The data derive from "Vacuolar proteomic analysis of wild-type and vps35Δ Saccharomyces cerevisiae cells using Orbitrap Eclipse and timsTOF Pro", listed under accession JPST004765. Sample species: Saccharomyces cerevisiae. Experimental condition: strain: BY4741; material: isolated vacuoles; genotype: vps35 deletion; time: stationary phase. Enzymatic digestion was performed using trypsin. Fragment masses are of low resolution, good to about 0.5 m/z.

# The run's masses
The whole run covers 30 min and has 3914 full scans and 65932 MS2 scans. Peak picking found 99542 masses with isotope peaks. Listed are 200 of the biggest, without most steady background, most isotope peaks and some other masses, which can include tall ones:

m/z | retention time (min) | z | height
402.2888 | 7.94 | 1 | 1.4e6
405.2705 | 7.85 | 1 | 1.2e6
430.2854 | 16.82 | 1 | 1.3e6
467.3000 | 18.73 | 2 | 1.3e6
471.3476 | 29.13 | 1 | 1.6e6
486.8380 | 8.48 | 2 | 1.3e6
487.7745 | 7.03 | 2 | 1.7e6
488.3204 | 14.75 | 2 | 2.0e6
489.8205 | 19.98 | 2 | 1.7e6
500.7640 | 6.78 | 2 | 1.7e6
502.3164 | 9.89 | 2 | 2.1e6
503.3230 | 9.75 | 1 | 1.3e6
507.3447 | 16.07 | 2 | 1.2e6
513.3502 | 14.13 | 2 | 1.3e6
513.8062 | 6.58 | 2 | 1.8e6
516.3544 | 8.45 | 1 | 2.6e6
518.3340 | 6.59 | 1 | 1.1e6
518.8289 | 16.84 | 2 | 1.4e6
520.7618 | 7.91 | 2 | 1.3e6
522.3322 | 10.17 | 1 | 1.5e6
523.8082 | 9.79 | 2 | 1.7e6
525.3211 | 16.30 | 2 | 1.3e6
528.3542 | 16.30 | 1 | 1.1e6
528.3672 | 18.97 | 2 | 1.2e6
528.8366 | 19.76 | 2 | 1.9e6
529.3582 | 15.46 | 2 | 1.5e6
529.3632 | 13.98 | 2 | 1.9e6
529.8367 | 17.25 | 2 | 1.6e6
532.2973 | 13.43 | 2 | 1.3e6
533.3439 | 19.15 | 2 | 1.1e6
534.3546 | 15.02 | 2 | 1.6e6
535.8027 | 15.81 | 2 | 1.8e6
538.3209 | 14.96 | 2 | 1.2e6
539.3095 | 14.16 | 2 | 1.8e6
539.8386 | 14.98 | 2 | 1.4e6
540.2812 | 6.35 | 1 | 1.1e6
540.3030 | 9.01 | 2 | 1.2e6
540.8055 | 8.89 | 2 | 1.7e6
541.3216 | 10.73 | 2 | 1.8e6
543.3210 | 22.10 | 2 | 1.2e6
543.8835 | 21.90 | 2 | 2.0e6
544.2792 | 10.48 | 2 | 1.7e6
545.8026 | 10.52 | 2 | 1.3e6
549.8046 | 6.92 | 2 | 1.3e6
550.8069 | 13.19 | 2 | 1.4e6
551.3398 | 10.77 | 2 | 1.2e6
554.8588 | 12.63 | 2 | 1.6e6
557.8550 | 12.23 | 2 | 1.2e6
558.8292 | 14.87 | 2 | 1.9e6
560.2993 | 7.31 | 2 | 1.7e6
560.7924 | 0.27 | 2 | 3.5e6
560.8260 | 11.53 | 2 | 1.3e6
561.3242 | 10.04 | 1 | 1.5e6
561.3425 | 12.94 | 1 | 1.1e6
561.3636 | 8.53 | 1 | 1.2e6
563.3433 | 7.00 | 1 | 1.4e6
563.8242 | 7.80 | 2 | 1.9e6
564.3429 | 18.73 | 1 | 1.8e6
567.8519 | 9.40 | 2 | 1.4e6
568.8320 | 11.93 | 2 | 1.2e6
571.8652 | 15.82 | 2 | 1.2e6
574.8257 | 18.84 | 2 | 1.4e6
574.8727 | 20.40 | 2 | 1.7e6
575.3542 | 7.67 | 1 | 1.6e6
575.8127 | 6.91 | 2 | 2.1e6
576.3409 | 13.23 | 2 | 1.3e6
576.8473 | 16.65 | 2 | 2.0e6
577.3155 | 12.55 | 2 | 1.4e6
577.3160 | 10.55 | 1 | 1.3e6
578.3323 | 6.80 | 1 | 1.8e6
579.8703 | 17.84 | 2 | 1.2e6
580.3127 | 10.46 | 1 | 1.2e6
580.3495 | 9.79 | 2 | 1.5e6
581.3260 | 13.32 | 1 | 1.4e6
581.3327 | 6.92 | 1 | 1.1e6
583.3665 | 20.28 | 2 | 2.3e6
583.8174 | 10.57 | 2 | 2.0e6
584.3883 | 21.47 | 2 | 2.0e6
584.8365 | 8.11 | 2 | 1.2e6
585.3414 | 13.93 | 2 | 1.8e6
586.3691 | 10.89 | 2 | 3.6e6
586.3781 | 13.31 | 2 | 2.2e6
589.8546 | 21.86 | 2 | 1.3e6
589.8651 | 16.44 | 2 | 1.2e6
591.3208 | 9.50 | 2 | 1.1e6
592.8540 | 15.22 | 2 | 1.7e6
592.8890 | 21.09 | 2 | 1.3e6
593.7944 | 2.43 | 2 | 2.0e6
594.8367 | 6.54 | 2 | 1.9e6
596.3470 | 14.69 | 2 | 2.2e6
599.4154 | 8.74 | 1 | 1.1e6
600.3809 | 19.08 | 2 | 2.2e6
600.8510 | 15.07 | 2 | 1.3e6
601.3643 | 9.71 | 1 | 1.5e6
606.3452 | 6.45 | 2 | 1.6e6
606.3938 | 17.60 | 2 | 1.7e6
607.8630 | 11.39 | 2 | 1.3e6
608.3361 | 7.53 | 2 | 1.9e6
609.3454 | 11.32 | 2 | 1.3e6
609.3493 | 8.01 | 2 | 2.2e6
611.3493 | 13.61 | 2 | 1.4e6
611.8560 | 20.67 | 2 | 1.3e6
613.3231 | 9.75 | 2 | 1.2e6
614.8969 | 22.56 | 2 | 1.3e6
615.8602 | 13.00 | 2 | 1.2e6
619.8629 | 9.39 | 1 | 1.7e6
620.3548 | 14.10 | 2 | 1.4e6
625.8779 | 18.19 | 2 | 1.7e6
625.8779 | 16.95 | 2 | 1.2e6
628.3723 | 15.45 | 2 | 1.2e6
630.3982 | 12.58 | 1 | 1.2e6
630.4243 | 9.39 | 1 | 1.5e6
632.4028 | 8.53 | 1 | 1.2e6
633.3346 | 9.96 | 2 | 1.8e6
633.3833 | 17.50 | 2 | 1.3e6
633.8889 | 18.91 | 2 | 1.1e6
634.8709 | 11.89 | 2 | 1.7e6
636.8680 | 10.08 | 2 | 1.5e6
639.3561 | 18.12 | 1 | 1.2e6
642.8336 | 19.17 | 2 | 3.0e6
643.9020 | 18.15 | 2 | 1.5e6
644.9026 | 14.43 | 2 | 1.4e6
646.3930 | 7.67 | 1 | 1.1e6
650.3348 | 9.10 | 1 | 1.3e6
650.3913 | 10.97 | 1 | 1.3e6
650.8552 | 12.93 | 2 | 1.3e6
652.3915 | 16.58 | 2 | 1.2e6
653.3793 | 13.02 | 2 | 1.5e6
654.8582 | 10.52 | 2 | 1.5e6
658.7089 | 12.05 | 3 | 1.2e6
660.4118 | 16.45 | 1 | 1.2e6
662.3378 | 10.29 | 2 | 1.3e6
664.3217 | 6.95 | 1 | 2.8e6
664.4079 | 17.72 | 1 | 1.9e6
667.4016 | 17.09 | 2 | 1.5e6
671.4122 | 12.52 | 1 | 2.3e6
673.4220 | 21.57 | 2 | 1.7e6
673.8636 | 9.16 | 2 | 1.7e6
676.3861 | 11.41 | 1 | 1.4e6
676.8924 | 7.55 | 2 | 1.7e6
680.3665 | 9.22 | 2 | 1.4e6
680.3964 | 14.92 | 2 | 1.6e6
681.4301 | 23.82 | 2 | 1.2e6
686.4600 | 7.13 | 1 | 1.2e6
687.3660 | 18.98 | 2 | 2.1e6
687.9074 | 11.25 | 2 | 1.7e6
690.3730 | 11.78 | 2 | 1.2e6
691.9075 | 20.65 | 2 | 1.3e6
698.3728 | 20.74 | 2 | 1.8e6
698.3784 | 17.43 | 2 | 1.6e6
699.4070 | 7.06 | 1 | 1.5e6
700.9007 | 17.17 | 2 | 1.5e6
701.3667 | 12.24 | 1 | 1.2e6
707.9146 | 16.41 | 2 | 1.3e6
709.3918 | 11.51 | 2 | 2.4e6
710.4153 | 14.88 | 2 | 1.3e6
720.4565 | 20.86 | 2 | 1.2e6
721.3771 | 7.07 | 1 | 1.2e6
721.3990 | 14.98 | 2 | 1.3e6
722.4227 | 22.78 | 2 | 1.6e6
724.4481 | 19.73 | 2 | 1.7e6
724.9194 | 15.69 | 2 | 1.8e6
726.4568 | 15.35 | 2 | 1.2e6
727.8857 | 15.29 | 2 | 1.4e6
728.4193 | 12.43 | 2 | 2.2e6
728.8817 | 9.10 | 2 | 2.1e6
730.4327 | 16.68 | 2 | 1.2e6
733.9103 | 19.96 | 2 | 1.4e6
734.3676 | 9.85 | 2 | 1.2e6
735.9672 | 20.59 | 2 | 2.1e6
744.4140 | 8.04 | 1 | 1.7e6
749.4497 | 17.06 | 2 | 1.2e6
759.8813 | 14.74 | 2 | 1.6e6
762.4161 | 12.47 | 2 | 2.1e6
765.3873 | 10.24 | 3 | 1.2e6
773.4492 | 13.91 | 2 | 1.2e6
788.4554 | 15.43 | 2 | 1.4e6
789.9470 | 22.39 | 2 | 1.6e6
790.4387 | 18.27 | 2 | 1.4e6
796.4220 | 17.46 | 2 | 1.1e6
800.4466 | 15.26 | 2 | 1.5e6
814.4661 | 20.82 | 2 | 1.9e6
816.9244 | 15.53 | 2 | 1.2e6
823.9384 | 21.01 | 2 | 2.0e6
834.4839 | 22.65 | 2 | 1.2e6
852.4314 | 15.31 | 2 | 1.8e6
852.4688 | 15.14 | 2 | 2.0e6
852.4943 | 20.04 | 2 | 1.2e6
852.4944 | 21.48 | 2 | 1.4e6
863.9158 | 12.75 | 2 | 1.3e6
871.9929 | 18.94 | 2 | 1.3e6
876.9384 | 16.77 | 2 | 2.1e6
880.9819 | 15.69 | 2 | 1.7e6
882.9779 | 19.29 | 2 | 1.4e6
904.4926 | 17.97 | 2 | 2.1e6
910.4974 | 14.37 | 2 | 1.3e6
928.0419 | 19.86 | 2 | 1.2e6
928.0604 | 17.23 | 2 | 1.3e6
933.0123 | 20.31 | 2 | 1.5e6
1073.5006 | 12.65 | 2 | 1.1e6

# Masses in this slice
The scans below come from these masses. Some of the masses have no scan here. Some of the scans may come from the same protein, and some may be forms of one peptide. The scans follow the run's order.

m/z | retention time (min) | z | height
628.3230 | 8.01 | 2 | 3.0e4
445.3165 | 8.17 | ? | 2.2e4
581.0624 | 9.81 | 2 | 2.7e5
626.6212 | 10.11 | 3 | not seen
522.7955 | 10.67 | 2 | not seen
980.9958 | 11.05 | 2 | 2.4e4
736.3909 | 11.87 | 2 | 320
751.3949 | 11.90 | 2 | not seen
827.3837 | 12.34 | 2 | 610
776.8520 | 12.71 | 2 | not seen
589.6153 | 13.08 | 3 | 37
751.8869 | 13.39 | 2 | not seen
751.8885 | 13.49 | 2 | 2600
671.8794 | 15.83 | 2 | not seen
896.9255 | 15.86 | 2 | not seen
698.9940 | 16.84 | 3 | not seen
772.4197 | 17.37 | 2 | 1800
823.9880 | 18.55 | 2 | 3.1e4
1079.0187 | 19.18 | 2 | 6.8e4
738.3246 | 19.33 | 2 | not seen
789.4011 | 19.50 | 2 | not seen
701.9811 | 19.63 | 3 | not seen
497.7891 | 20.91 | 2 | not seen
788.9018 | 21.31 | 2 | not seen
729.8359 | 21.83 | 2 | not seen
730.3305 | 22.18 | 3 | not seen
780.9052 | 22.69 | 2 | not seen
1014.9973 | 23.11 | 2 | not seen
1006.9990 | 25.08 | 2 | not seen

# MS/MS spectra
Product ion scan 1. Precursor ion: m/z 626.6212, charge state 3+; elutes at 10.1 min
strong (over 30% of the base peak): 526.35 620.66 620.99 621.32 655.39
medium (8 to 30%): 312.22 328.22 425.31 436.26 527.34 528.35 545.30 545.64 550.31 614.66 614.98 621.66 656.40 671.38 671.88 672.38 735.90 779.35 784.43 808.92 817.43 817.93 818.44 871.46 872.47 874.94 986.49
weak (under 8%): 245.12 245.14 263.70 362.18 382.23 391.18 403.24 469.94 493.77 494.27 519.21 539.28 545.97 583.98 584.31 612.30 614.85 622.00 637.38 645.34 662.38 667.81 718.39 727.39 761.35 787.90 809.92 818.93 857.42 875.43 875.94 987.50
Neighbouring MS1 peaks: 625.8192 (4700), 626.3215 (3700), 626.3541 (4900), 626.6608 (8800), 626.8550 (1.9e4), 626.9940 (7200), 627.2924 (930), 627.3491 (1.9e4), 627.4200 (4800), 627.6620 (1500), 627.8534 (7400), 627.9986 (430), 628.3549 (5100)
Suggested sequence: EDYENKIDSEETLHR
Chance of being right: 0.99
Peak annotations: 312.22 (y2), 425.31 (y3), 526.35 (y4), 263.70 (y4(2+)), 655.39 (y5), 328.22 (y5(2+)), 784.43 (y6), 871.46 (y7), 436.26 (y7(2+)), 986.49 (y8), 493.77 (y8(2+)), 550.31 (y9(2+)), 614.66 (y10(2+)), 671.38 (y11(2+)), 735.90 (y12(2+)), 817.43 (y13(2+)), 545.30 (y13(3+)), 874.94 (y14(2+)), 245.12 (b2), 779.35 (b6), 612.30 (b10(2+)), 637.38 (y5-H2O), 519.21 (b4-H2O), 761.35 (b6-H2O), 667.81 (b11-H2O(2+)), 620.99 (prec-H2O(3+)), 527.34 (y4+i), 656.40 (y5+i), 987.50 (y8+i)

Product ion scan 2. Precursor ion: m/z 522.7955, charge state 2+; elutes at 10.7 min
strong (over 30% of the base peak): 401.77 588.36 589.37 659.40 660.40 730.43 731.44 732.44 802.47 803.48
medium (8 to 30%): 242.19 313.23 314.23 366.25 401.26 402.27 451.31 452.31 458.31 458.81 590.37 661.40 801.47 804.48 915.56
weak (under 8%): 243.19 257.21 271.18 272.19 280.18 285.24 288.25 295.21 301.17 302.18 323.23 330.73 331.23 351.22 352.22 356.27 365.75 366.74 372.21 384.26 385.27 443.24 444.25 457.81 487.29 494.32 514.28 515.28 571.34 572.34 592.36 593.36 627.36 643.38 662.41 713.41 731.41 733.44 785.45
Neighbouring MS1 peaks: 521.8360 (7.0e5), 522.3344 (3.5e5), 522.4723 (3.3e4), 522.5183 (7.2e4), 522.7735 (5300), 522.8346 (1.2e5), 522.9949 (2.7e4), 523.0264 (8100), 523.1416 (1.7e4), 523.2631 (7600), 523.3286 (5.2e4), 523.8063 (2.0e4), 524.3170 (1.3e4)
Suggested sequence: GPSAAM(ox)LLLR
Chance of being right: 0.95
Peak annotations: 288.25 (y2), 401.26 (y3), 661.40 (y5), 331.23 (y5(2+)), 732.44 (y6), 366.74 (y6(2+)), 803.48 (y7), 402.27 (y7(2+)), 494.32 (y9(2+)), 242.19 (b3), 313.23 (b4), 271.18 (y2-NH3), 643.38 (y5-H2O), 785.45 (y7-H2O), 295.21 (b4-H2O), 366.25 (b5-H2O), 285.24 (a4), 662.41 (y5+i), 733.44 (y6+i), 804.48 (y7+i)

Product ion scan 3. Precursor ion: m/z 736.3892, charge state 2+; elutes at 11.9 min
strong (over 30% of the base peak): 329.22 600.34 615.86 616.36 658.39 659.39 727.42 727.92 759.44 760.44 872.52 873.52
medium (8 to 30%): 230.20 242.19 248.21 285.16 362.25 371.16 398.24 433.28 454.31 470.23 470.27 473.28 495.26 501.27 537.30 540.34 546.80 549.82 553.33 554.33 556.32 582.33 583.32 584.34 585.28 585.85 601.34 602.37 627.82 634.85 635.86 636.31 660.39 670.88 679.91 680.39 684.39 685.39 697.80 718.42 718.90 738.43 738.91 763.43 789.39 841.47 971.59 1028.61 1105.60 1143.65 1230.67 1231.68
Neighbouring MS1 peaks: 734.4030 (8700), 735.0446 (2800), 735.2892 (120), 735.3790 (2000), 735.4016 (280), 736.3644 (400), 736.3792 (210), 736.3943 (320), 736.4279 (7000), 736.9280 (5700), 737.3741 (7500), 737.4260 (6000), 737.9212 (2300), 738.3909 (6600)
Suggested sequence: LQSN(deam)GVLTGPAANTK
Chance of being right: 0.98
Peak annotations: 248.21 (y2), 362.25 (y3), 433.28 (y4), 601.34 (y6), 658.39 (y7), 759.44 (y8), 872.52 (y9), 971.59 (y10), 1028.61 (y11), 1143.65 (y12), 1230.67 (y13), 615.86 (y13(2+)), 679.91 (y14(2+)), 242.19 (b2), 329.22 (b3), 501.27 (b5), 600.34 (b6), 230.20 (y2-H2O), 582.33 (b6-H2O), 473.28 (a5), 727.42 (prec-H2O(2+)), 659.39 (y7+i), 760.44 (y8+i)

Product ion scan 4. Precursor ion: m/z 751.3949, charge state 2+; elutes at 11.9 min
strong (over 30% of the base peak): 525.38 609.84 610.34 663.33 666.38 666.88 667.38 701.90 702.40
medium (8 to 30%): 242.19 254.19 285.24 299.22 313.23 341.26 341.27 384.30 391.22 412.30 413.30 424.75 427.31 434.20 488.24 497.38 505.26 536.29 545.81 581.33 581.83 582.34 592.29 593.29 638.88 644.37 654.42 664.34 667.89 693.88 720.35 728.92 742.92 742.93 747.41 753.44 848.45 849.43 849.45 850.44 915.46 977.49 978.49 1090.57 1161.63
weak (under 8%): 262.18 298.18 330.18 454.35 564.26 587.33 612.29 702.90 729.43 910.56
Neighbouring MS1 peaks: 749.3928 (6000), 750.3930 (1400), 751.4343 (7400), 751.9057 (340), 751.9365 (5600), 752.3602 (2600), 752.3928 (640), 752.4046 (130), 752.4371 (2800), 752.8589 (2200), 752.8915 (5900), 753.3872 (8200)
Suggested sequence: VALGALEK(cam)ASNEDK
Chance of being right: 0.75
Lower-ranked matches: none of these 0.25
Peak annotations: 262.18 (y2), 391.22 (y3), 505.26 (y4), 592.29 (y5), 663.33 (y6), 848.45 (y7), 424.75 (y7(2+)), 977.49 (y8), 1090.57 (y9), 545.81 (y9(2+)), 1161.63 (y10), 581.33 (y10(2+)), 609.84 (y11(2+)), 666.38 (y12(2+)), 701.90 (y13(2+)), 341.27 (b4), 412.30 (b5), 525.38 (b6), 654.42 (b7), 910.56 (b9), 488.24 (y4-NH3), 313.23 (a4), 384.30 (a5), 497.38 (a6), 664.34 (y6+i), 849.43 (y7+i), 978.49 (y8+i)

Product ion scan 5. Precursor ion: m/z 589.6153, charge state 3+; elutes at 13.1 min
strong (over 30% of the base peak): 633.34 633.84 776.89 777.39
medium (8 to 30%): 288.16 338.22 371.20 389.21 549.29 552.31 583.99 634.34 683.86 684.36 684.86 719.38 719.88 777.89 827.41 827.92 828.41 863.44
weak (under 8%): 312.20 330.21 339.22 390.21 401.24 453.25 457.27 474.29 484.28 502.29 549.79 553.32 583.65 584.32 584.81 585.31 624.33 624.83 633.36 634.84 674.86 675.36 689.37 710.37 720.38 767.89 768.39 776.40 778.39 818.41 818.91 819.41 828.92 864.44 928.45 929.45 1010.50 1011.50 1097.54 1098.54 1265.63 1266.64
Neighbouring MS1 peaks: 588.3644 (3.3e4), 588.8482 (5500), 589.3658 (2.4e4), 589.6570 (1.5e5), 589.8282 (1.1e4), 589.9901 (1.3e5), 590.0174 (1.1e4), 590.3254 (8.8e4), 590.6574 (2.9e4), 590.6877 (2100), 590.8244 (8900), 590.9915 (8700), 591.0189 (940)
Suggested sequence: ITDATPASFSSHVDYR
Chance of being right: 0.99
Peak annotations: 338.22 (y2), 453.25 (y3), 552.31 (y4), 689.37 (y5), 776.40 (y6), 863.44 (y7), 1010.50 (y8), 1097.54 (y9), 549.29 (y9(2+)), 1265.63 (y11), 633.34 (y11(2+)), 683.86 (y12(2+)), 719.38 (y13(2+)), 776.89 (y14(2+)), 827.41 (y15(2+)), 330.21 (b3), 401.24 (b4), 502.29 (b5), 312.20 (b3-H2O), 484.28 (b5-H2O), 583.99 (prec-H2O(3+)), 553.32 (y4+i), 864.44 (y7+i), 1011.50 (y8+i), 1098.54 (y9+i), 1266.64 (y11+i)

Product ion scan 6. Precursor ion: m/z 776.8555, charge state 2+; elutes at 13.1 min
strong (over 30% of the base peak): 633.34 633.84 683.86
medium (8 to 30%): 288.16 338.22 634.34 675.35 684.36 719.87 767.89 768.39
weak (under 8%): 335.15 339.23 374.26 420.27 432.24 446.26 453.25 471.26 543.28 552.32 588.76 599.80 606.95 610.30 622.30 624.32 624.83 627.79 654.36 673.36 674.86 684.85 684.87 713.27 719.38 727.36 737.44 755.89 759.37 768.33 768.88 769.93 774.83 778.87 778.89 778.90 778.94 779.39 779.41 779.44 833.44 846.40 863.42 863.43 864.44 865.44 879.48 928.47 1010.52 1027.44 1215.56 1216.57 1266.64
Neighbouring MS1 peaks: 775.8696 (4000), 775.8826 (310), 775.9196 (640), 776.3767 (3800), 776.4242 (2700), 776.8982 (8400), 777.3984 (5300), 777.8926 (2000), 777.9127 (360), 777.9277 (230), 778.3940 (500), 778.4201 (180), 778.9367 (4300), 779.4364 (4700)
Against scan 5, this peptide measures about 214.13 Da lighter. Recurring here: that scan's y2, y3, y4, y7, y8, y11(2+), y12(2+) and y13(2+). Shifted by that mass: scan 5's b5 to 288.16 (b3 here).
Suggested sequence: DATPASFSSHVDYR
Chance of being right: 0.99
Peak annotations: 338.22 (y2), 453.25 (y3), 552.32 (y4), 863.42 (y7), 432.24 (y7(2+)), 1010.52 (y8), 633.34 (y11(2+)), 683.86 (y12(2+)), 719.38 (y13(2+)), 288.16 (b3), 543.28 (b6), 864.44 (b9), 1215.56 (b12), 767.89 (prec-H2O(2+)), 865.44 (b9+i)

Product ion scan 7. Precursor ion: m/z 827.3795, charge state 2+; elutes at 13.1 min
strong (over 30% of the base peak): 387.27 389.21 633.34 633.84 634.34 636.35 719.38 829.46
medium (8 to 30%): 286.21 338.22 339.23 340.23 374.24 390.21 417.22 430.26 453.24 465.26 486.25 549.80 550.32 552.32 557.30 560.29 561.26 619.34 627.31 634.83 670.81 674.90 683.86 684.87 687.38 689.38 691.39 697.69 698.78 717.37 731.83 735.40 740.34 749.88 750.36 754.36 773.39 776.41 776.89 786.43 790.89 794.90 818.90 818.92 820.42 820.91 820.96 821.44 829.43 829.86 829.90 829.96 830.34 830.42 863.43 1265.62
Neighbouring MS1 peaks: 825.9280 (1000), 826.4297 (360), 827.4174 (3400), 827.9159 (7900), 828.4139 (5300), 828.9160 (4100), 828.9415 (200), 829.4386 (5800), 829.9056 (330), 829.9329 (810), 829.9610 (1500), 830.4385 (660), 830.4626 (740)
Relative to scan 6, the neutral mass is about 101.05 Da heavier. The peaks in common include scan 6's y2, y3, y4, y7, y11(2+), y12(2+) and y13(2+). Moved by the same mass: that scan's b3 to 389.21 (b4 here).
Suggested sequence: TDATPASFSSHVDYR
Chance of being right: 0.99
Peak annotations: 338.22 (y2), 453.24 (y3), 552.32 (y4), 689.38 (y5), 776.41 (y6), 863.43 (y7), 1265.62 (y11), 633.34 (y11(2+)), 683.86 (y12(2+)), 719.38 (y13(2+)), 776.89 (y14(2+)), 389.21 (b4), 486.25 (b5), 557.30 (b6), 773.39 (b8-H2O), 390.21 (b4+i)

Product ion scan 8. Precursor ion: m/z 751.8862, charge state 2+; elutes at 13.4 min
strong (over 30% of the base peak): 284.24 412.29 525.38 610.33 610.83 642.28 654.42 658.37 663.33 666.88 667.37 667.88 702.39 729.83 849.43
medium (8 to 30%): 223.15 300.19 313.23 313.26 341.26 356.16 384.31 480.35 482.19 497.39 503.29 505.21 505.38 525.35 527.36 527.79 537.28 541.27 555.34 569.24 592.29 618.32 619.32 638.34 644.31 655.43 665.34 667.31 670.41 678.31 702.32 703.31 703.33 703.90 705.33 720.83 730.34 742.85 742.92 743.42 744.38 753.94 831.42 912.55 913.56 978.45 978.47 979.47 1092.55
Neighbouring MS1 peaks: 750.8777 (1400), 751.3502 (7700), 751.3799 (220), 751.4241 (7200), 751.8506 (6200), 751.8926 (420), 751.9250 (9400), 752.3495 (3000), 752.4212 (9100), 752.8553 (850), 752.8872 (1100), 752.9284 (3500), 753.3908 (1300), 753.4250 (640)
Suggested sequence: VALGALEK(cm)ASNEDK
Chance of being right: 0.75
Lower-ranked matches: none of these 0.25
Peak annotations: 505.38 (y4), 592.29 (y5), 663.33 (y6), 849.43 (y7), 978.47 (y8), 610.33 (y11(2+)), 666.88 (y12(2+)), 702.39 (y13(2+)), 284.24 (b3), 341.26 (b4), 412.29 (b5), 525.38 (b6), 654.42 (b7), 831.42 (y7-H2O), 313.26 (a4), 384.31 (a5), 497.39 (a6), 742.92 (prec-H2O(2+)), 655.43 (b7+i), 979.47 (y8+i)

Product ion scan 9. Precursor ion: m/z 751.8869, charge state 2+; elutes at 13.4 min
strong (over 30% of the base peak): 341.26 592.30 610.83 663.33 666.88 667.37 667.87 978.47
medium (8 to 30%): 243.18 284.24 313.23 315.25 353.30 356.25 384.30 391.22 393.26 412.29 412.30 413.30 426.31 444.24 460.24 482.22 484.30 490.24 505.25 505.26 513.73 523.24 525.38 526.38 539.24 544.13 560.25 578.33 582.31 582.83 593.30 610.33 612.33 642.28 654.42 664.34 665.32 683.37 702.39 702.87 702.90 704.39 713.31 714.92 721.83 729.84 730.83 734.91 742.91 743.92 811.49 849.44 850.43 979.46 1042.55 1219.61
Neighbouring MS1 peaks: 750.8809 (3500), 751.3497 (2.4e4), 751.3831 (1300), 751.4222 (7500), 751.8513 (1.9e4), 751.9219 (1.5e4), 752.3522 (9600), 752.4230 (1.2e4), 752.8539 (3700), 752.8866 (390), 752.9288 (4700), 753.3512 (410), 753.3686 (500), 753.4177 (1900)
Suggested sequence: VALGALEK(cm)ASNEDK
Chance of being right: 0.75
Lower-ranked matches: none of these 0.25
Peak annotations: 391.22 (y3), 505.26 (y4), 592.30 (y5), 663.33 (y6), 849.44 (y7), 978.47 (y8), 1219.61 (y11), 610.33 (y11(2+)), 666.88 (y12(2+)), 702.39 (y13(2+)), 284.24 (b3), 341.26 (b4), 412.30 (b5), 525.38 (b6), 654.42 (b7), 313.23 (a4), 384.30 (a5), 742.91 (prec-H2O(2+)), 593.30 (y5+i), 664.34 (y6+i), 979.46 (y8+i)

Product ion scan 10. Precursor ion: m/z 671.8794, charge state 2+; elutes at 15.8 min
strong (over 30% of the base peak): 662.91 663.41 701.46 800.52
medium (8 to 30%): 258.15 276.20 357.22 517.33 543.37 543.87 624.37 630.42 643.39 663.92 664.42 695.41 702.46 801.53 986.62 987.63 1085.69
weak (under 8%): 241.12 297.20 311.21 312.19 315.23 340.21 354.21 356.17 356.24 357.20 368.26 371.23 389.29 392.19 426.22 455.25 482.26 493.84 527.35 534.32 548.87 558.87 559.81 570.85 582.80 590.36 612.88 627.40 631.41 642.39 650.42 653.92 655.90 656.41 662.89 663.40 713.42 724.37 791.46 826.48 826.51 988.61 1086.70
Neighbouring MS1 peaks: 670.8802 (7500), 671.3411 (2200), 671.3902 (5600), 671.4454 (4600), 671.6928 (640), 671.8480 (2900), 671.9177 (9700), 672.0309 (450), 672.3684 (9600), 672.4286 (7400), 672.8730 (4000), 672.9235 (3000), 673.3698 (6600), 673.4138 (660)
Suggested sequence: EQVK(cm)VALGALEK
Chance of being right: 0.75
Lower-ranked matches: none of these 0.25
Peak annotations: 276.20 (y2), 389.29 (y3), 517.33 (y5), 630.42 (y6), 701.46 (y7), 800.52 (y8), 986.62 (y9), 493.84 (y9(2+)), 1085.69 (y10), 258.15 (b2), 357.22 (b3), 642.39 (b5), 713.42 (b6), 826.48 (b7), 371.23 (y3-H2O), 241.12 (b2-NH3), 340.21 (b3-NH3), 624.37 (b5-H2O), 695.41 (b6-H2O), 543.37 (b4 or y10(2+)), 662.91 (prec-H2O(2+)), 702.46 (y7+i), 801.53 (y8+i), 987.63 (y9+i), 1086.70 (y10+i)

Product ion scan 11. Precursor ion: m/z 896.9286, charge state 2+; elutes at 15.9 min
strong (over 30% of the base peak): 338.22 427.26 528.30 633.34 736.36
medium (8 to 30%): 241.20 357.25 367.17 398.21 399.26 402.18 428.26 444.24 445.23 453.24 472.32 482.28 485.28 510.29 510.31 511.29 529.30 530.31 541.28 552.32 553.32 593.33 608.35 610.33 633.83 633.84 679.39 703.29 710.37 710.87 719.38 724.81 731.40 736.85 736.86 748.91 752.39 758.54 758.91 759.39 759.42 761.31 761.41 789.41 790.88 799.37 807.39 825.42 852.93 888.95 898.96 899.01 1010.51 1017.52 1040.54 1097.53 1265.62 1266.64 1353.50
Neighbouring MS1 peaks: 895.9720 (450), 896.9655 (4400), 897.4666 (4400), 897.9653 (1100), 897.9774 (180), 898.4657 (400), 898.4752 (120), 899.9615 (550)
Compared with scan 5, the neutral mass is about 26.02 Da heavier. The peaks in common include that scan's y2, y3, y4, y8, y9, y11 and y11(2+). Moved by the same mass: scan 5's b4 to 427.26, b5 to 528.30.
Suggested sequence: (+26)-ITDATPASFSSHVDYR
Chance of being right: 0.85
Lower-ranked matches: none of these 0.15
Peak annotations: 338.22 (y2), 453.24 (y3), 552.32 (y4), 1010.51 (y8), 1097.53 (y9), 1265.62 (y11), 633.34 (y11(2+)), 241.20 (b2), 427.26 (b4), 528.30 (b5), 1017.52 (b10), 510.31 (b5-H2O), 719.38 (y13(2+) or b14-H2O(2+)), 428.26 (b4+i), 529.30 (b5+i)

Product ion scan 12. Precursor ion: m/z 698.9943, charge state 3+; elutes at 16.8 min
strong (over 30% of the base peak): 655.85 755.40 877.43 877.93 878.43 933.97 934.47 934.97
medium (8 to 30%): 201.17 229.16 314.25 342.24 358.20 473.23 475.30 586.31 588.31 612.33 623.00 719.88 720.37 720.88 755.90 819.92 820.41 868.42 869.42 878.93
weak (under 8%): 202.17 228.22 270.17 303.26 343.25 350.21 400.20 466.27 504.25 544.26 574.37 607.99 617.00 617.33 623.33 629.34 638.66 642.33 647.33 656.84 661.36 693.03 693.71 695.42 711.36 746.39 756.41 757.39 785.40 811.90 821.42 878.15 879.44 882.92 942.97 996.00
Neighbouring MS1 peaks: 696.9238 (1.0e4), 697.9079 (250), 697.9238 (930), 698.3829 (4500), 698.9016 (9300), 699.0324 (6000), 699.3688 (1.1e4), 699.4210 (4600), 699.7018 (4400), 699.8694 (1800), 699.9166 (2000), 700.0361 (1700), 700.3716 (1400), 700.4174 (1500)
Suggested sequence: DLIDEAQSN(deam)GWQYVGDRK
Chance of being right: 0.90
Lower-ranked matches: DLIDEAQSNGWQ(deam)YVGDRK 0.05
Peak annotations, assuming the first: 303.26 (y2), 475.30 (y4), 574.37 (y5), 612.33 (y10(2+)), 655.85 (y11(2+)), 719.88 (y12(2+)), 755.40 (y13(2+)), 819.92 (y14(2+)), 877.43 (y15(2+)), 933.97 (y16(2+)), 623.00 (y16(3+)), 229.16 (b2), 342.24 (b3), 586.31 (b5), 785.40 (b7), 400.20 (y3-H2O), 868.42 (y15-H2O(2+)), 201.17 (a2), 314.25 (a3)

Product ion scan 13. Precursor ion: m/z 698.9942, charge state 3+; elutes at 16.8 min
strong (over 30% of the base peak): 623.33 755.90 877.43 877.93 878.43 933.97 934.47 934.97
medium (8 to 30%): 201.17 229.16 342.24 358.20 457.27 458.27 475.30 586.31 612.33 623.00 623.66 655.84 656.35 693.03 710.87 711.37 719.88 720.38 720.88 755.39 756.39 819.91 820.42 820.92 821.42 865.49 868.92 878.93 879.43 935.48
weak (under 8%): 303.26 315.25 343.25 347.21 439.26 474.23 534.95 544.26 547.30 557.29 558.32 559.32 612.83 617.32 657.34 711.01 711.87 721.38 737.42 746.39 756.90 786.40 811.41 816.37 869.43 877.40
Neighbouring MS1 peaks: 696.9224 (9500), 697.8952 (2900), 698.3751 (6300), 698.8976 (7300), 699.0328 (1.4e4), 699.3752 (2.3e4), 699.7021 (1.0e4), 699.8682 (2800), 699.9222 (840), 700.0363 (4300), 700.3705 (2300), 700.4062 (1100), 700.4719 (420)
Same precursor as scan 12 and at about the same time. The peaks in common include scan 12's y10(2+), y11(2+), y12(2+), y13(2+), y14(2+), y15(2+), y16(2+) and y16(3+).
Suggested sequence: DLIDEAQSN(deam)GWQYVGDRK
Chance of being right: 0.95
Peak annotations: 303.26 (y2), 475.30 (y4), 737.42 (y6), 865.49 (y7), 612.33 (y10(2+)), 655.84 (y11(2+)), 719.88 (y12(2+)), 755.39 (y13(2+)), 819.91 (y14(2+)), 877.43 (y15(2+)), 933.97 (y16(2+)), 623.33 (y16(3+)), 229.16 (b2), 342.24 (b3), 457.27 (b4), 586.31 (b5), 557.29 (y5-NH3), 439.26 (b4-H2O), 201.17 (a2), 558.32 (a5), 693.03 (prec-H2O(3+))

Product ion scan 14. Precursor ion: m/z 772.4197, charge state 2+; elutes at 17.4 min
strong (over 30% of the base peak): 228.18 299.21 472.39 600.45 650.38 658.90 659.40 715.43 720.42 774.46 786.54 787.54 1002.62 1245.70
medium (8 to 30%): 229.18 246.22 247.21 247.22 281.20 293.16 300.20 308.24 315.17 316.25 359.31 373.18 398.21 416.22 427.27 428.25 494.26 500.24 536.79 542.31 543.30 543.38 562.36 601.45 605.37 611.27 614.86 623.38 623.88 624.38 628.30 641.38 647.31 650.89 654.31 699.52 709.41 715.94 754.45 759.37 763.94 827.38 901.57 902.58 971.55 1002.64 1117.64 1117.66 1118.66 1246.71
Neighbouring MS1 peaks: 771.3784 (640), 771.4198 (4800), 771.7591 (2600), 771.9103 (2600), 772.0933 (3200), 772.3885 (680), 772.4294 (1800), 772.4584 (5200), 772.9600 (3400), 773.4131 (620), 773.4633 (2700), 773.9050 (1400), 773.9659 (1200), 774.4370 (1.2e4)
Suggested sequence: NLAQDTDSVQILVK
Chance of being right: 0.99
Peak annotations: 246.22 (y2), 359.31 (y3), 472.39 (y4), 600.45 (y5), 699.52 (y6), 786.54 (y7), 901.57 (y8), 1002.62 (y9), 1117.64 (y10), 1245.70 (y11), 623.38 (y11(2+)), 658.90 (y12(2+)), 715.43 (y13(2+)), 228.18 (b2), 299.21 (b3), 427.27 (b4), 542.31 (b5), 281.20 (b3-H2O), 827.38 (b8-H2O), 601.45 (y5+i), 787.54 (y7+i), 902.58 (y8+i), 1246.71 (y11+i)

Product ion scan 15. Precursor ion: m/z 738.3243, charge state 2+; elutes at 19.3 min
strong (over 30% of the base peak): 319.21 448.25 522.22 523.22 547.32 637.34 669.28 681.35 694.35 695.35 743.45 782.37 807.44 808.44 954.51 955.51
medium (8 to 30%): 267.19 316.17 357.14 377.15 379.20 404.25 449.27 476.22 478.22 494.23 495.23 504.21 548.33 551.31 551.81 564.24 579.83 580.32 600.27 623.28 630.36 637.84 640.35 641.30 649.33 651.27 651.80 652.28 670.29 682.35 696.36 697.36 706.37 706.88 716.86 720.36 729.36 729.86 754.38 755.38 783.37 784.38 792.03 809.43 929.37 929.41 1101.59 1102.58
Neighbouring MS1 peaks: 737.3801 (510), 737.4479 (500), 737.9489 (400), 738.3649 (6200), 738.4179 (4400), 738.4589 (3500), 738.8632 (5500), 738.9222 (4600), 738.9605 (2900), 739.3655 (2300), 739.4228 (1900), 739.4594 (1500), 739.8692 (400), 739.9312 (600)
Suggested sequence: DSN(deam)GFFLM(ox)VEGSR
Chance of being right: 0.90
Peak annotations: 319.21 (y3), 448.25 (y4), 547.32 (y5), 694.35 (y6), 807.44 (y7), 404.25 (y7(2+)), 954.51 (y8), 1101.59 (y9), 551.31 (y9(2+)), 579.83 (y10(2+)), 637.34 (y11(2+)), 522.22 (b5), 669.28 (b6), 782.37 (b7), 929.41 (b8), 357.14 (b4-H2O), 504.21 (b5-H2O), 651.27 (b6-H2O), 652.28 (b6-NH3), 494.23 (a5), 754.38 (a7), 729.36 (prec-H2O(2+)), 449.27 (y4+i), 523.22 (b5+i), 548.33 (y5+i), 670.29 (b6+i), 695.35 (y6+i), 783.37 (b7+i), 808.44 (y7+i), 955.51 (y8+i)

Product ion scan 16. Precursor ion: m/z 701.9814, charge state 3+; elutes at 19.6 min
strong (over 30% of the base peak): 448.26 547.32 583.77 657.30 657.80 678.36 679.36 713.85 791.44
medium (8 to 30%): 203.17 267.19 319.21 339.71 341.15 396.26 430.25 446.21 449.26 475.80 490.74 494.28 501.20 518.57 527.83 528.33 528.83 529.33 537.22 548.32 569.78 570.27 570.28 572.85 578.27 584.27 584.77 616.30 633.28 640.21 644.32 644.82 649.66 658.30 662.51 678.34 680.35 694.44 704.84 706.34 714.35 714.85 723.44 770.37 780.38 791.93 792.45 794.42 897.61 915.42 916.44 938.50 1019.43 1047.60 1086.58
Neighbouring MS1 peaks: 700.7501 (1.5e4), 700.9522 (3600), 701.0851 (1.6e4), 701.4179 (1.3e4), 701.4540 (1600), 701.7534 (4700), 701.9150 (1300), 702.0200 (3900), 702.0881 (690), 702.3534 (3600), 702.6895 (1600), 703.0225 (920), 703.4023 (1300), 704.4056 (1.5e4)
Compared with scan 15, the neutral mass is about 628.29 Da heavier. The peaks in common include that scan's y3, y4 and y5.
Suggested sequence: ASNEDKDSN(deam)GFFLMVEGSR
Chance of being right: 0.90
Peak annotations: 319.21 (y3), 448.26 (y4), 547.32 (y5), 678.36 (y6), 339.71 (y6(2+)), 791.44 (y7), 396.26 (y7(2+)), 938.50 (y8), 794.42 (y14(2+)), 1019.43 (b10), 583.77 (b11(2+)), 657.30 (b12(2+)), 713.85 (b13(2+)), 430.25 (y4-H2O), 529.33 (y5-H2O), 704.84 (b13-H2O(2+)), 770.37 (b14-H2O(2+)), 449.26 (y4+i), 548.32 (y5+i), 679.36 (y6+i)

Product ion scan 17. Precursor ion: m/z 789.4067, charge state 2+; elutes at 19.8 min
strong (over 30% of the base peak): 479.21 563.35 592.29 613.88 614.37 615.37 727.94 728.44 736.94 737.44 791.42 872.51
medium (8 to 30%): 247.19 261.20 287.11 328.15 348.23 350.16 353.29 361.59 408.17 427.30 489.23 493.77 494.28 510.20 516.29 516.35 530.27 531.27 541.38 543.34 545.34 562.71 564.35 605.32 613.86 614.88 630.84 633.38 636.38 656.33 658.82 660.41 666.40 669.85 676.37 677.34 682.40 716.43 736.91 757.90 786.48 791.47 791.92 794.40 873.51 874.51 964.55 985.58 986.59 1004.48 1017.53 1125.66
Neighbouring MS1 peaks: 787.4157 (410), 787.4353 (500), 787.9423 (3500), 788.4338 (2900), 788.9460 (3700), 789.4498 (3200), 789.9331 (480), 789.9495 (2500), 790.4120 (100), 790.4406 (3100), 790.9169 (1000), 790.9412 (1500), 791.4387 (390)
Suggested sequence: MEM(ox)ALLSGIPEEIK with an M+1 precursor
Chance of being right: 0.65
Lower-ranked matches: M(ox)EMALLSGIPEEIK with an M+1 precursor 0.20
Peak annotations, assuming the first: 615.37 (y5), 728.44 (y6), 872.51 (y8), 985.58 (y9), 261.20 (b2), 408.17 (b3), 479.21 (b4), 592.29 (b5), 873.51 (y8+i)

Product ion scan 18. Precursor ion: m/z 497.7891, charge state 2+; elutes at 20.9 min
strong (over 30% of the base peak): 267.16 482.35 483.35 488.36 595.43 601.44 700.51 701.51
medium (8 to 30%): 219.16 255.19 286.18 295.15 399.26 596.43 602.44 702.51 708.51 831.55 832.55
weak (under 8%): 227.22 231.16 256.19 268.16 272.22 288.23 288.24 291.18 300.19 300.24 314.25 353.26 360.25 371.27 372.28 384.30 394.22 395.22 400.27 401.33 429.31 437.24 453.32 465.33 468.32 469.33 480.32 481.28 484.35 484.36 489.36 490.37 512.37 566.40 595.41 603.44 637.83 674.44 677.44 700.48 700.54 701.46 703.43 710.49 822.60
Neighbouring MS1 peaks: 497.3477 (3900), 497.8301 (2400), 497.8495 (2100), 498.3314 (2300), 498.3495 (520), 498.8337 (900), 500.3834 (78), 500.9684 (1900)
Suggested sequence: YMVISILR
Chance of being right: 0.98
Peak annotations: 288.24 (y2), 401.33 (y3), 488.36 (y4), 601.44 (y5), 700.51 (y6), 831.55 (y7), 295.15 (b2), 394.22 (b3), 384.30 (y3-NH3), 267.16 (a2), 602.44 (y5+i), 832.55 (y7+i)

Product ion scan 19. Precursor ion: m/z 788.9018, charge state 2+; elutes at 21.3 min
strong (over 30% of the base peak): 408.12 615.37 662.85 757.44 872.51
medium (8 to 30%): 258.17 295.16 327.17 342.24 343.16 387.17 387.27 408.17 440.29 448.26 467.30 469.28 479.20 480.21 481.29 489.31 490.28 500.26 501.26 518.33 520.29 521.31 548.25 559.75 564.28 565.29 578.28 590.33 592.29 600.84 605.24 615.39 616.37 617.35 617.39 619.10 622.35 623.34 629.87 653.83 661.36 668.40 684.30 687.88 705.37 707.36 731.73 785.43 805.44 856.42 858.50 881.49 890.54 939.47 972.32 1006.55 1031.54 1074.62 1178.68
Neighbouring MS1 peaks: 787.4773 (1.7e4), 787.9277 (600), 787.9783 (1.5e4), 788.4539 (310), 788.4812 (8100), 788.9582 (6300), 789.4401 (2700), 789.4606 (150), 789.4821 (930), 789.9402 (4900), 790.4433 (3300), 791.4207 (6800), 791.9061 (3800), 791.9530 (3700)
Suggested sequence: M(ox)EMALLSGIPEEIK
Chance of being right: 0.75
Lower-ranked matches: MEM(ox)ALLSGIPEEIK 0.25
Peak annotations, assuming the first: 518.33 (y4), 615.37 (y5), 785.43 (y7), 872.51 (y8), 408.12 (b3), 479.20 (b4), 592.29 (b5), 705.37 (b6), 500.26 (y4-H2O), 501.26 (y4-NH3), 564.28 (a5)

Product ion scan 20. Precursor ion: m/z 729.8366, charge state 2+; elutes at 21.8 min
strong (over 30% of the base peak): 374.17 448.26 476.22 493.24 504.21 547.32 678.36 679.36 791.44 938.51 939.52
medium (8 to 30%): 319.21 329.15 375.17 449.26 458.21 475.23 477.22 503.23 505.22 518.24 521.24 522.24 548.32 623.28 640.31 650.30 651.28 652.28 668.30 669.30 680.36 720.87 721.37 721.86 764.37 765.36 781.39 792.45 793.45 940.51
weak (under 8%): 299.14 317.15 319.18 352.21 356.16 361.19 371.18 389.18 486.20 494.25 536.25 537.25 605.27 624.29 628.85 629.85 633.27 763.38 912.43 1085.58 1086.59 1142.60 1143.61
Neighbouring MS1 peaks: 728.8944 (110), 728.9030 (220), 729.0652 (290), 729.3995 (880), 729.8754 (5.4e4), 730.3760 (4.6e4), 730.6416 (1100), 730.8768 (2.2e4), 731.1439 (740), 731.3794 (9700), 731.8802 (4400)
Relative to scan 15, the neutral mass is about 16.98 Da lighter. The peaks in common include scan 15's y3, y4 and y5. Moved by the same mass, divided by the ion's charge: scan 15's b8 to 912.43, y11(2+) to 628.85.
Suggested sequence: DSNGFFLMVEGSR
Chance of being right: 0.99
Peak annotations: 319.21 (y3), 448.26 (y4), 547.32 (y5), 678.36 (y6), 791.44 (y7), 938.51 (y8), 1085.58 (y9), 1142.60 (y10), 628.85 (y11(2+)), 317.15 (b3), 374.17 (b4), 521.24 (b5), 668.30 (b6), 781.39 (b7), 912.43 (b8), 299.14 (b3-H2O), 356.16 (b4-H2O), 503.23 (b5-H2O), 504.21 (b5-NH3), 650.30 (b6-H2O), 651.28 (b6-NH3), 763.38 (b7-H2O), 764.37 (b7-NH3), 493.24 (a5), 640.31 (a6), 720.87 (prec-H2O(2+)), 375.17 (b4+i), 449.26 (y4+i), 505.22 (b5-NH3+i), 522.24 (b5+i), 548.32 (y5+i), 669.30 (b6+i), 679.36 (y6+i), 792.45 (y7+i), 939.52 (y8+i), 1086.59 (y9+i), 1143.61 (y10+i)

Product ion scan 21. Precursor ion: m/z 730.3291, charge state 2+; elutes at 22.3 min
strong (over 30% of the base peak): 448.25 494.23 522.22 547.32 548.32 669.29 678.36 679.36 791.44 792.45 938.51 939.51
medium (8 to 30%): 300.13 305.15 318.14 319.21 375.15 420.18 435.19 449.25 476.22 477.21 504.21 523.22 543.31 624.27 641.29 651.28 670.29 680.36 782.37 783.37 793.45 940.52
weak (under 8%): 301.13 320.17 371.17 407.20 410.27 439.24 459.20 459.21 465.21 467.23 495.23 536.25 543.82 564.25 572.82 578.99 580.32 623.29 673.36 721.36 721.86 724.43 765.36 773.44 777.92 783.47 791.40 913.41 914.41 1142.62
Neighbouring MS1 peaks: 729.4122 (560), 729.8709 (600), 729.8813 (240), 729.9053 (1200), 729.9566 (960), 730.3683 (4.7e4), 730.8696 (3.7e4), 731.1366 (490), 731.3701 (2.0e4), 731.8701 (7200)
Relative to scan 20, the neutral mass is about 0.99 Da heavier. The peaks in common include scan 20's y3, y4, y5, y6, y7, y8 and y10.
Suggested sequence: DSN(deam)GFFLMVEGSR
Chance of being right: 0.95
Peak annotations: 319.21 (y3), 448.25 (y4), 547.32 (y5), 678.36 (y6), 791.44 (y7), 938.51 (y8), 543.31 (y9(2+)), 1142.62 (y10), 318.14 (b3), 375.15 (b4), 522.22 (b5), 669.29 (b6), 782.37 (b7), 913.41 (b8), 773.44 (y7-H2O), 300.13 (b3-H2O), 504.21 (b5-H2O), 651.28 (b6-H2O), 765.36 (b7-NH3), 494.23 (a5), 641.29 (a6), 721.36 (prec-H2O(2+)), 449.25 (y4+i), 523.22 (b5+i), 670.29 (b6+i), 679.36 (y6+i), 783.37 (b7+i), 792.45 (y7+i), 939.51 (y8+i)

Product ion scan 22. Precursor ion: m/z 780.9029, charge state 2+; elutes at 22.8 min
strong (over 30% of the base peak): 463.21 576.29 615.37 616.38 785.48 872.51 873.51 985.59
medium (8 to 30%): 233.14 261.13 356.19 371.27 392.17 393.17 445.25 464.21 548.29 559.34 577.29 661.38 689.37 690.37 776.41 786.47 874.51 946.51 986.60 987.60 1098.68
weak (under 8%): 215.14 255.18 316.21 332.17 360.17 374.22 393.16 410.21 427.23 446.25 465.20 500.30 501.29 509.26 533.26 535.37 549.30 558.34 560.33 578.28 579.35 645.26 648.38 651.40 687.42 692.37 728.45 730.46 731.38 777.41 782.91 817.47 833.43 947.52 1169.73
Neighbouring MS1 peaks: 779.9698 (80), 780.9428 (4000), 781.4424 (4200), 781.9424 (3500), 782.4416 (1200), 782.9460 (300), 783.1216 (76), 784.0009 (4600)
Suggested sequence: MEMALLSGIPEEIK
Chance of being right: 0.99
Peak annotations: 615.37 (y5), 728.45 (y6), 785.48 (y7), 872.51 (y8), 985.59 (y9), 1098.68 (y10), 1169.73 (y11), 261.13 (b2), 392.17 (b3), 463.21 (b4), 576.29 (b5), 689.37 (b6), 776.41 (b7), 833.43 (b8), 946.51 (b9), 371.27 (y3-H2O), 500.30 (y4-H2O), 374.22 (b3-H2O), 445.25 (b4-H2O), 558.34 (b5-H2O), 233.14 (a2), 548.29 (a5), 661.38 (a6), 393.16 (b3+i), 446.25 (b4-H2O+i), 464.21 (b4+i), 577.29 (b5+i), 616.38 (y5+i), 777.41 (b7+i), 786.47 (y7+i), 873.51 (y8+i), 986.60 (y9+i)

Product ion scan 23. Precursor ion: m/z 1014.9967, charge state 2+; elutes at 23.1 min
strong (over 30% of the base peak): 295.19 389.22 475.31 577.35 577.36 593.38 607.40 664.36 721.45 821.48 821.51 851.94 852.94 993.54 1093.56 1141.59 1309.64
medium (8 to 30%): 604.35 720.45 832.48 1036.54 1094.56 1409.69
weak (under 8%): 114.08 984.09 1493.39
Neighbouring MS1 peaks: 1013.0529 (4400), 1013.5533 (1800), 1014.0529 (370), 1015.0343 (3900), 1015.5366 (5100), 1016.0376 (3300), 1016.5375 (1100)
Suggested sequence: NVIFFVTDGM(ox)GPASLSMAR
Chance of being right: 0.85
Lower-ranked matches: none of these 0.15
Peak annotations: 577.35 (y5), 664.36 (y6), 832.48 (y8), 1036.54 (y10), 1093.56 (y11), 1309.64 (y13), 851.94 (y16(2+)), 720.45 (b6), 821.48 (b7), 993.54 (b9), 604.35 (b5-NH3), 593.38 (a5), 1094.56 (y11+i)

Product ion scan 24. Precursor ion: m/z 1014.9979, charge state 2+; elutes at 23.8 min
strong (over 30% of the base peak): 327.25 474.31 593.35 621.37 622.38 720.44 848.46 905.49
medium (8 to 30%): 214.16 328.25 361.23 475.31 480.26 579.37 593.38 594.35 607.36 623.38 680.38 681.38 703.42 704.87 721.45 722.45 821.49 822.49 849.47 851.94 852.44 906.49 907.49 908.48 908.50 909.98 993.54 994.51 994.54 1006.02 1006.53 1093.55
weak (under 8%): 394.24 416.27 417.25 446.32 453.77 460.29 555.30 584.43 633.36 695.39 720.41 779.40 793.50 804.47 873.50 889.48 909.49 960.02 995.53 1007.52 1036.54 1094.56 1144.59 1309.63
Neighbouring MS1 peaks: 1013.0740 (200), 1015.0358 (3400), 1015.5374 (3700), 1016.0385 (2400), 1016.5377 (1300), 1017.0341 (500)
The same precursor as scan 23. A modification may sit on another residue here, which would move the fragments between the two sites. Shared peaks include scan 23's b6, b7, b9, y10, y11, y13 and y16(2+).
Suggested sequence: NVIFFVTDGMGPASLSM(ox)AR
Chance of being right: 0.99
Peak annotations: 480.26 (y4), 593.35 (y5), 680.38 (y6), 848.46 (y8), 905.49 (y9), 1036.54 (y10), 1093.55 (y11), 1309.63 (y13), 704.87 (y14(2+)), 851.94 (y16(2+)), 214.16 (b2), 327.25 (b3), 474.31 (b4), 621.37 (b5), 720.44 (b6), 821.49 (b7), 993.54 (b9), 703.42 (b6-NH3), 804.47 (b7-NH3), 446.32 (a4), 793.50 (a7), 1006.02 (prec-H2O(2+)), 475.31 (b4+i), 622.38 (b5+i), 721.45 (b6+i), 849.47 (y8+i), 906.49 (y9+i), 994.51 (b9+i), 1094.56 (y11+i)

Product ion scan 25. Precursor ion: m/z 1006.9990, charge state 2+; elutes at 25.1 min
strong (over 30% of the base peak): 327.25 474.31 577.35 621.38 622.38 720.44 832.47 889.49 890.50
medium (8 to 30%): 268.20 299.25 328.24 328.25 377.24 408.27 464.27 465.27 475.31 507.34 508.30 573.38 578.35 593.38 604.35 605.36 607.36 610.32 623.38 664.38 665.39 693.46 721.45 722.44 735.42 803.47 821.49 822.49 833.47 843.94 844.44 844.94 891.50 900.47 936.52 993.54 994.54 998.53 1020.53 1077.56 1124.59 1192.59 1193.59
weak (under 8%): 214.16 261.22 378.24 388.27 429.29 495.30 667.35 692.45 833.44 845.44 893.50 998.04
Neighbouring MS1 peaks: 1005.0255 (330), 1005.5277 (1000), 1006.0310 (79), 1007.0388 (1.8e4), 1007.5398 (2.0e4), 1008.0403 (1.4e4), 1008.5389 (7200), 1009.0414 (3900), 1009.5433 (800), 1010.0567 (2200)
Against scan 23, this peptide measures about 16.00 Da lighter. Shared peaks include that scan's b6, b7, b9, y5, y6 and y8. Shifted by that mass, divided by the ion's charge: that scan's y10 to 1020.53, y11 to 1077.56, y16(2+) to 843.94.
Suggested sequence: NVIFFVTDGMGPASLSMAR
Chance of being right: 0.99
Peak annotations: 377.24 (y3), 464.27 (y4), 577.35 (y5), 664.38 (y6), 735.42 (y7), 832.47 (y8), 889.49 (y9), 1020.53 (y10), 1077.56 (y11), 1192.59 (y12), 843.94 (y16(2+)), 900.47 (y17(2+)), 214.16 (b2), 327.25 (b3), 474.31 (b4), 621.38 (b5), 720.44 (b6), 821.49 (b7), 936.52 (b8), 993.54 (b9), 1124.59 (b10), 604.35 (b5-NH3), 803.47 (b7-H2O), 299.25 (a3), 593.38 (a5), 692.45 (a6), 998.04 (prec-H2O(2+)), 475.31 (b4+i), 578.35 (y5+i), 622.38 (b5+i), 665.39 (y6+i), 721.45 (b6+i), 833.44 (y8+i), 890.50 (y9+i)

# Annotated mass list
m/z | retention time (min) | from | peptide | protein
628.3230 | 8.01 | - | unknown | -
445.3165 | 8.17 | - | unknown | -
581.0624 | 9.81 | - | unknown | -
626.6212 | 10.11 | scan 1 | EDYENKIDSEETLHR | TAF4
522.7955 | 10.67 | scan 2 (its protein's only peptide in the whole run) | GPSAAM(ox)LLLR | YCH1 (rests on one peptide)
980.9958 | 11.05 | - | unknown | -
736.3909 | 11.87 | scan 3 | LQSN(deam)GVLTGPAANTK | RSC9
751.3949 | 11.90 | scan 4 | VALGALEK(cam)ASNEDK (uncertain) | PHO8, if the peptide is right
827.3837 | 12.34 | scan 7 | TDATPASFSSHVDYR | PHO8
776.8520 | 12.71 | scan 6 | DATPASFSSHVDYR | PHO8
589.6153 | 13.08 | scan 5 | ITDATPASFSSHVDYR | PHO8
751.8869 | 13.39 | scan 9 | VALGALEK(cm)ASNEDK (uncertain) | PHO8, if the peptide is right
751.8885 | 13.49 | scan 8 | VALGALEK(cm)ASNEDK (uncertain) | PHO8, if the peptide is right
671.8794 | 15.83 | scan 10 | EQVK(cm)VALGALEK (uncertain) | PHO8, if the peptide is right
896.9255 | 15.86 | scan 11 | (+26)-ITDATPASFSSHVDYR | PHO8
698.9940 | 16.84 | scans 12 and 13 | DLIDEAQSN(deam)GWQYVGDRK | PHO8
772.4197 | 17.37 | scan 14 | NLAQDTDSVQILVK | RSC9
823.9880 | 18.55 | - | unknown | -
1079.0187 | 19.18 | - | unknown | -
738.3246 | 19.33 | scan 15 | DSN(deam)GFFLM(ox)VEGSR | PHO8
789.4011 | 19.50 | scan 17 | MEM(ox)ALLSGIPEEIK with an M+1 precursor (site uncertain) | RSC9
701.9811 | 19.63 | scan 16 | ASNEDKDSN(deam)GFFLMVEGSR | PHO8
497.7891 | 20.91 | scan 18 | YMVISILR | RSC9
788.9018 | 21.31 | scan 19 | M(ox)EMALLSGIPEEIK (site uncertain) | RSC9
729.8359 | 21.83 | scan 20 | DSNGFFLMVEGSR | PHO8
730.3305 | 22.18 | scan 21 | DSN(deam)GFFLMVEGSR | PHO8
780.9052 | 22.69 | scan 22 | MEMALLSGIPEEIK | RSC9
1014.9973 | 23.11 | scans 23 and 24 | NVIFFVTDGMGPASLSM(ox)AR | PHO8
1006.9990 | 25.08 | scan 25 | NVIFFVTDGMGPASLSMAR | PHO8

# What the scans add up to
- Scans 3, 14, 17, 18, 19 and 22: 4 peptides of Chromatin structure-remodeling complex subunit RSC9 (RSC9, Q03124). These scans cover residues 42-56, 85-98, 167-180 and 257-264 of its 581 residues.
- Scans 5, 6, 7, 11, 12, 13, 15, 16, 20, 21, 23, 24 and 25: 7 peptides of Repressible alkaline phosphatase (PHO8, P11491). These scans cover residues 68-86, 172-187, 239-256 and 310-328 of its 566 residues. Scans 4, 8, 9 and 10 may belong here too.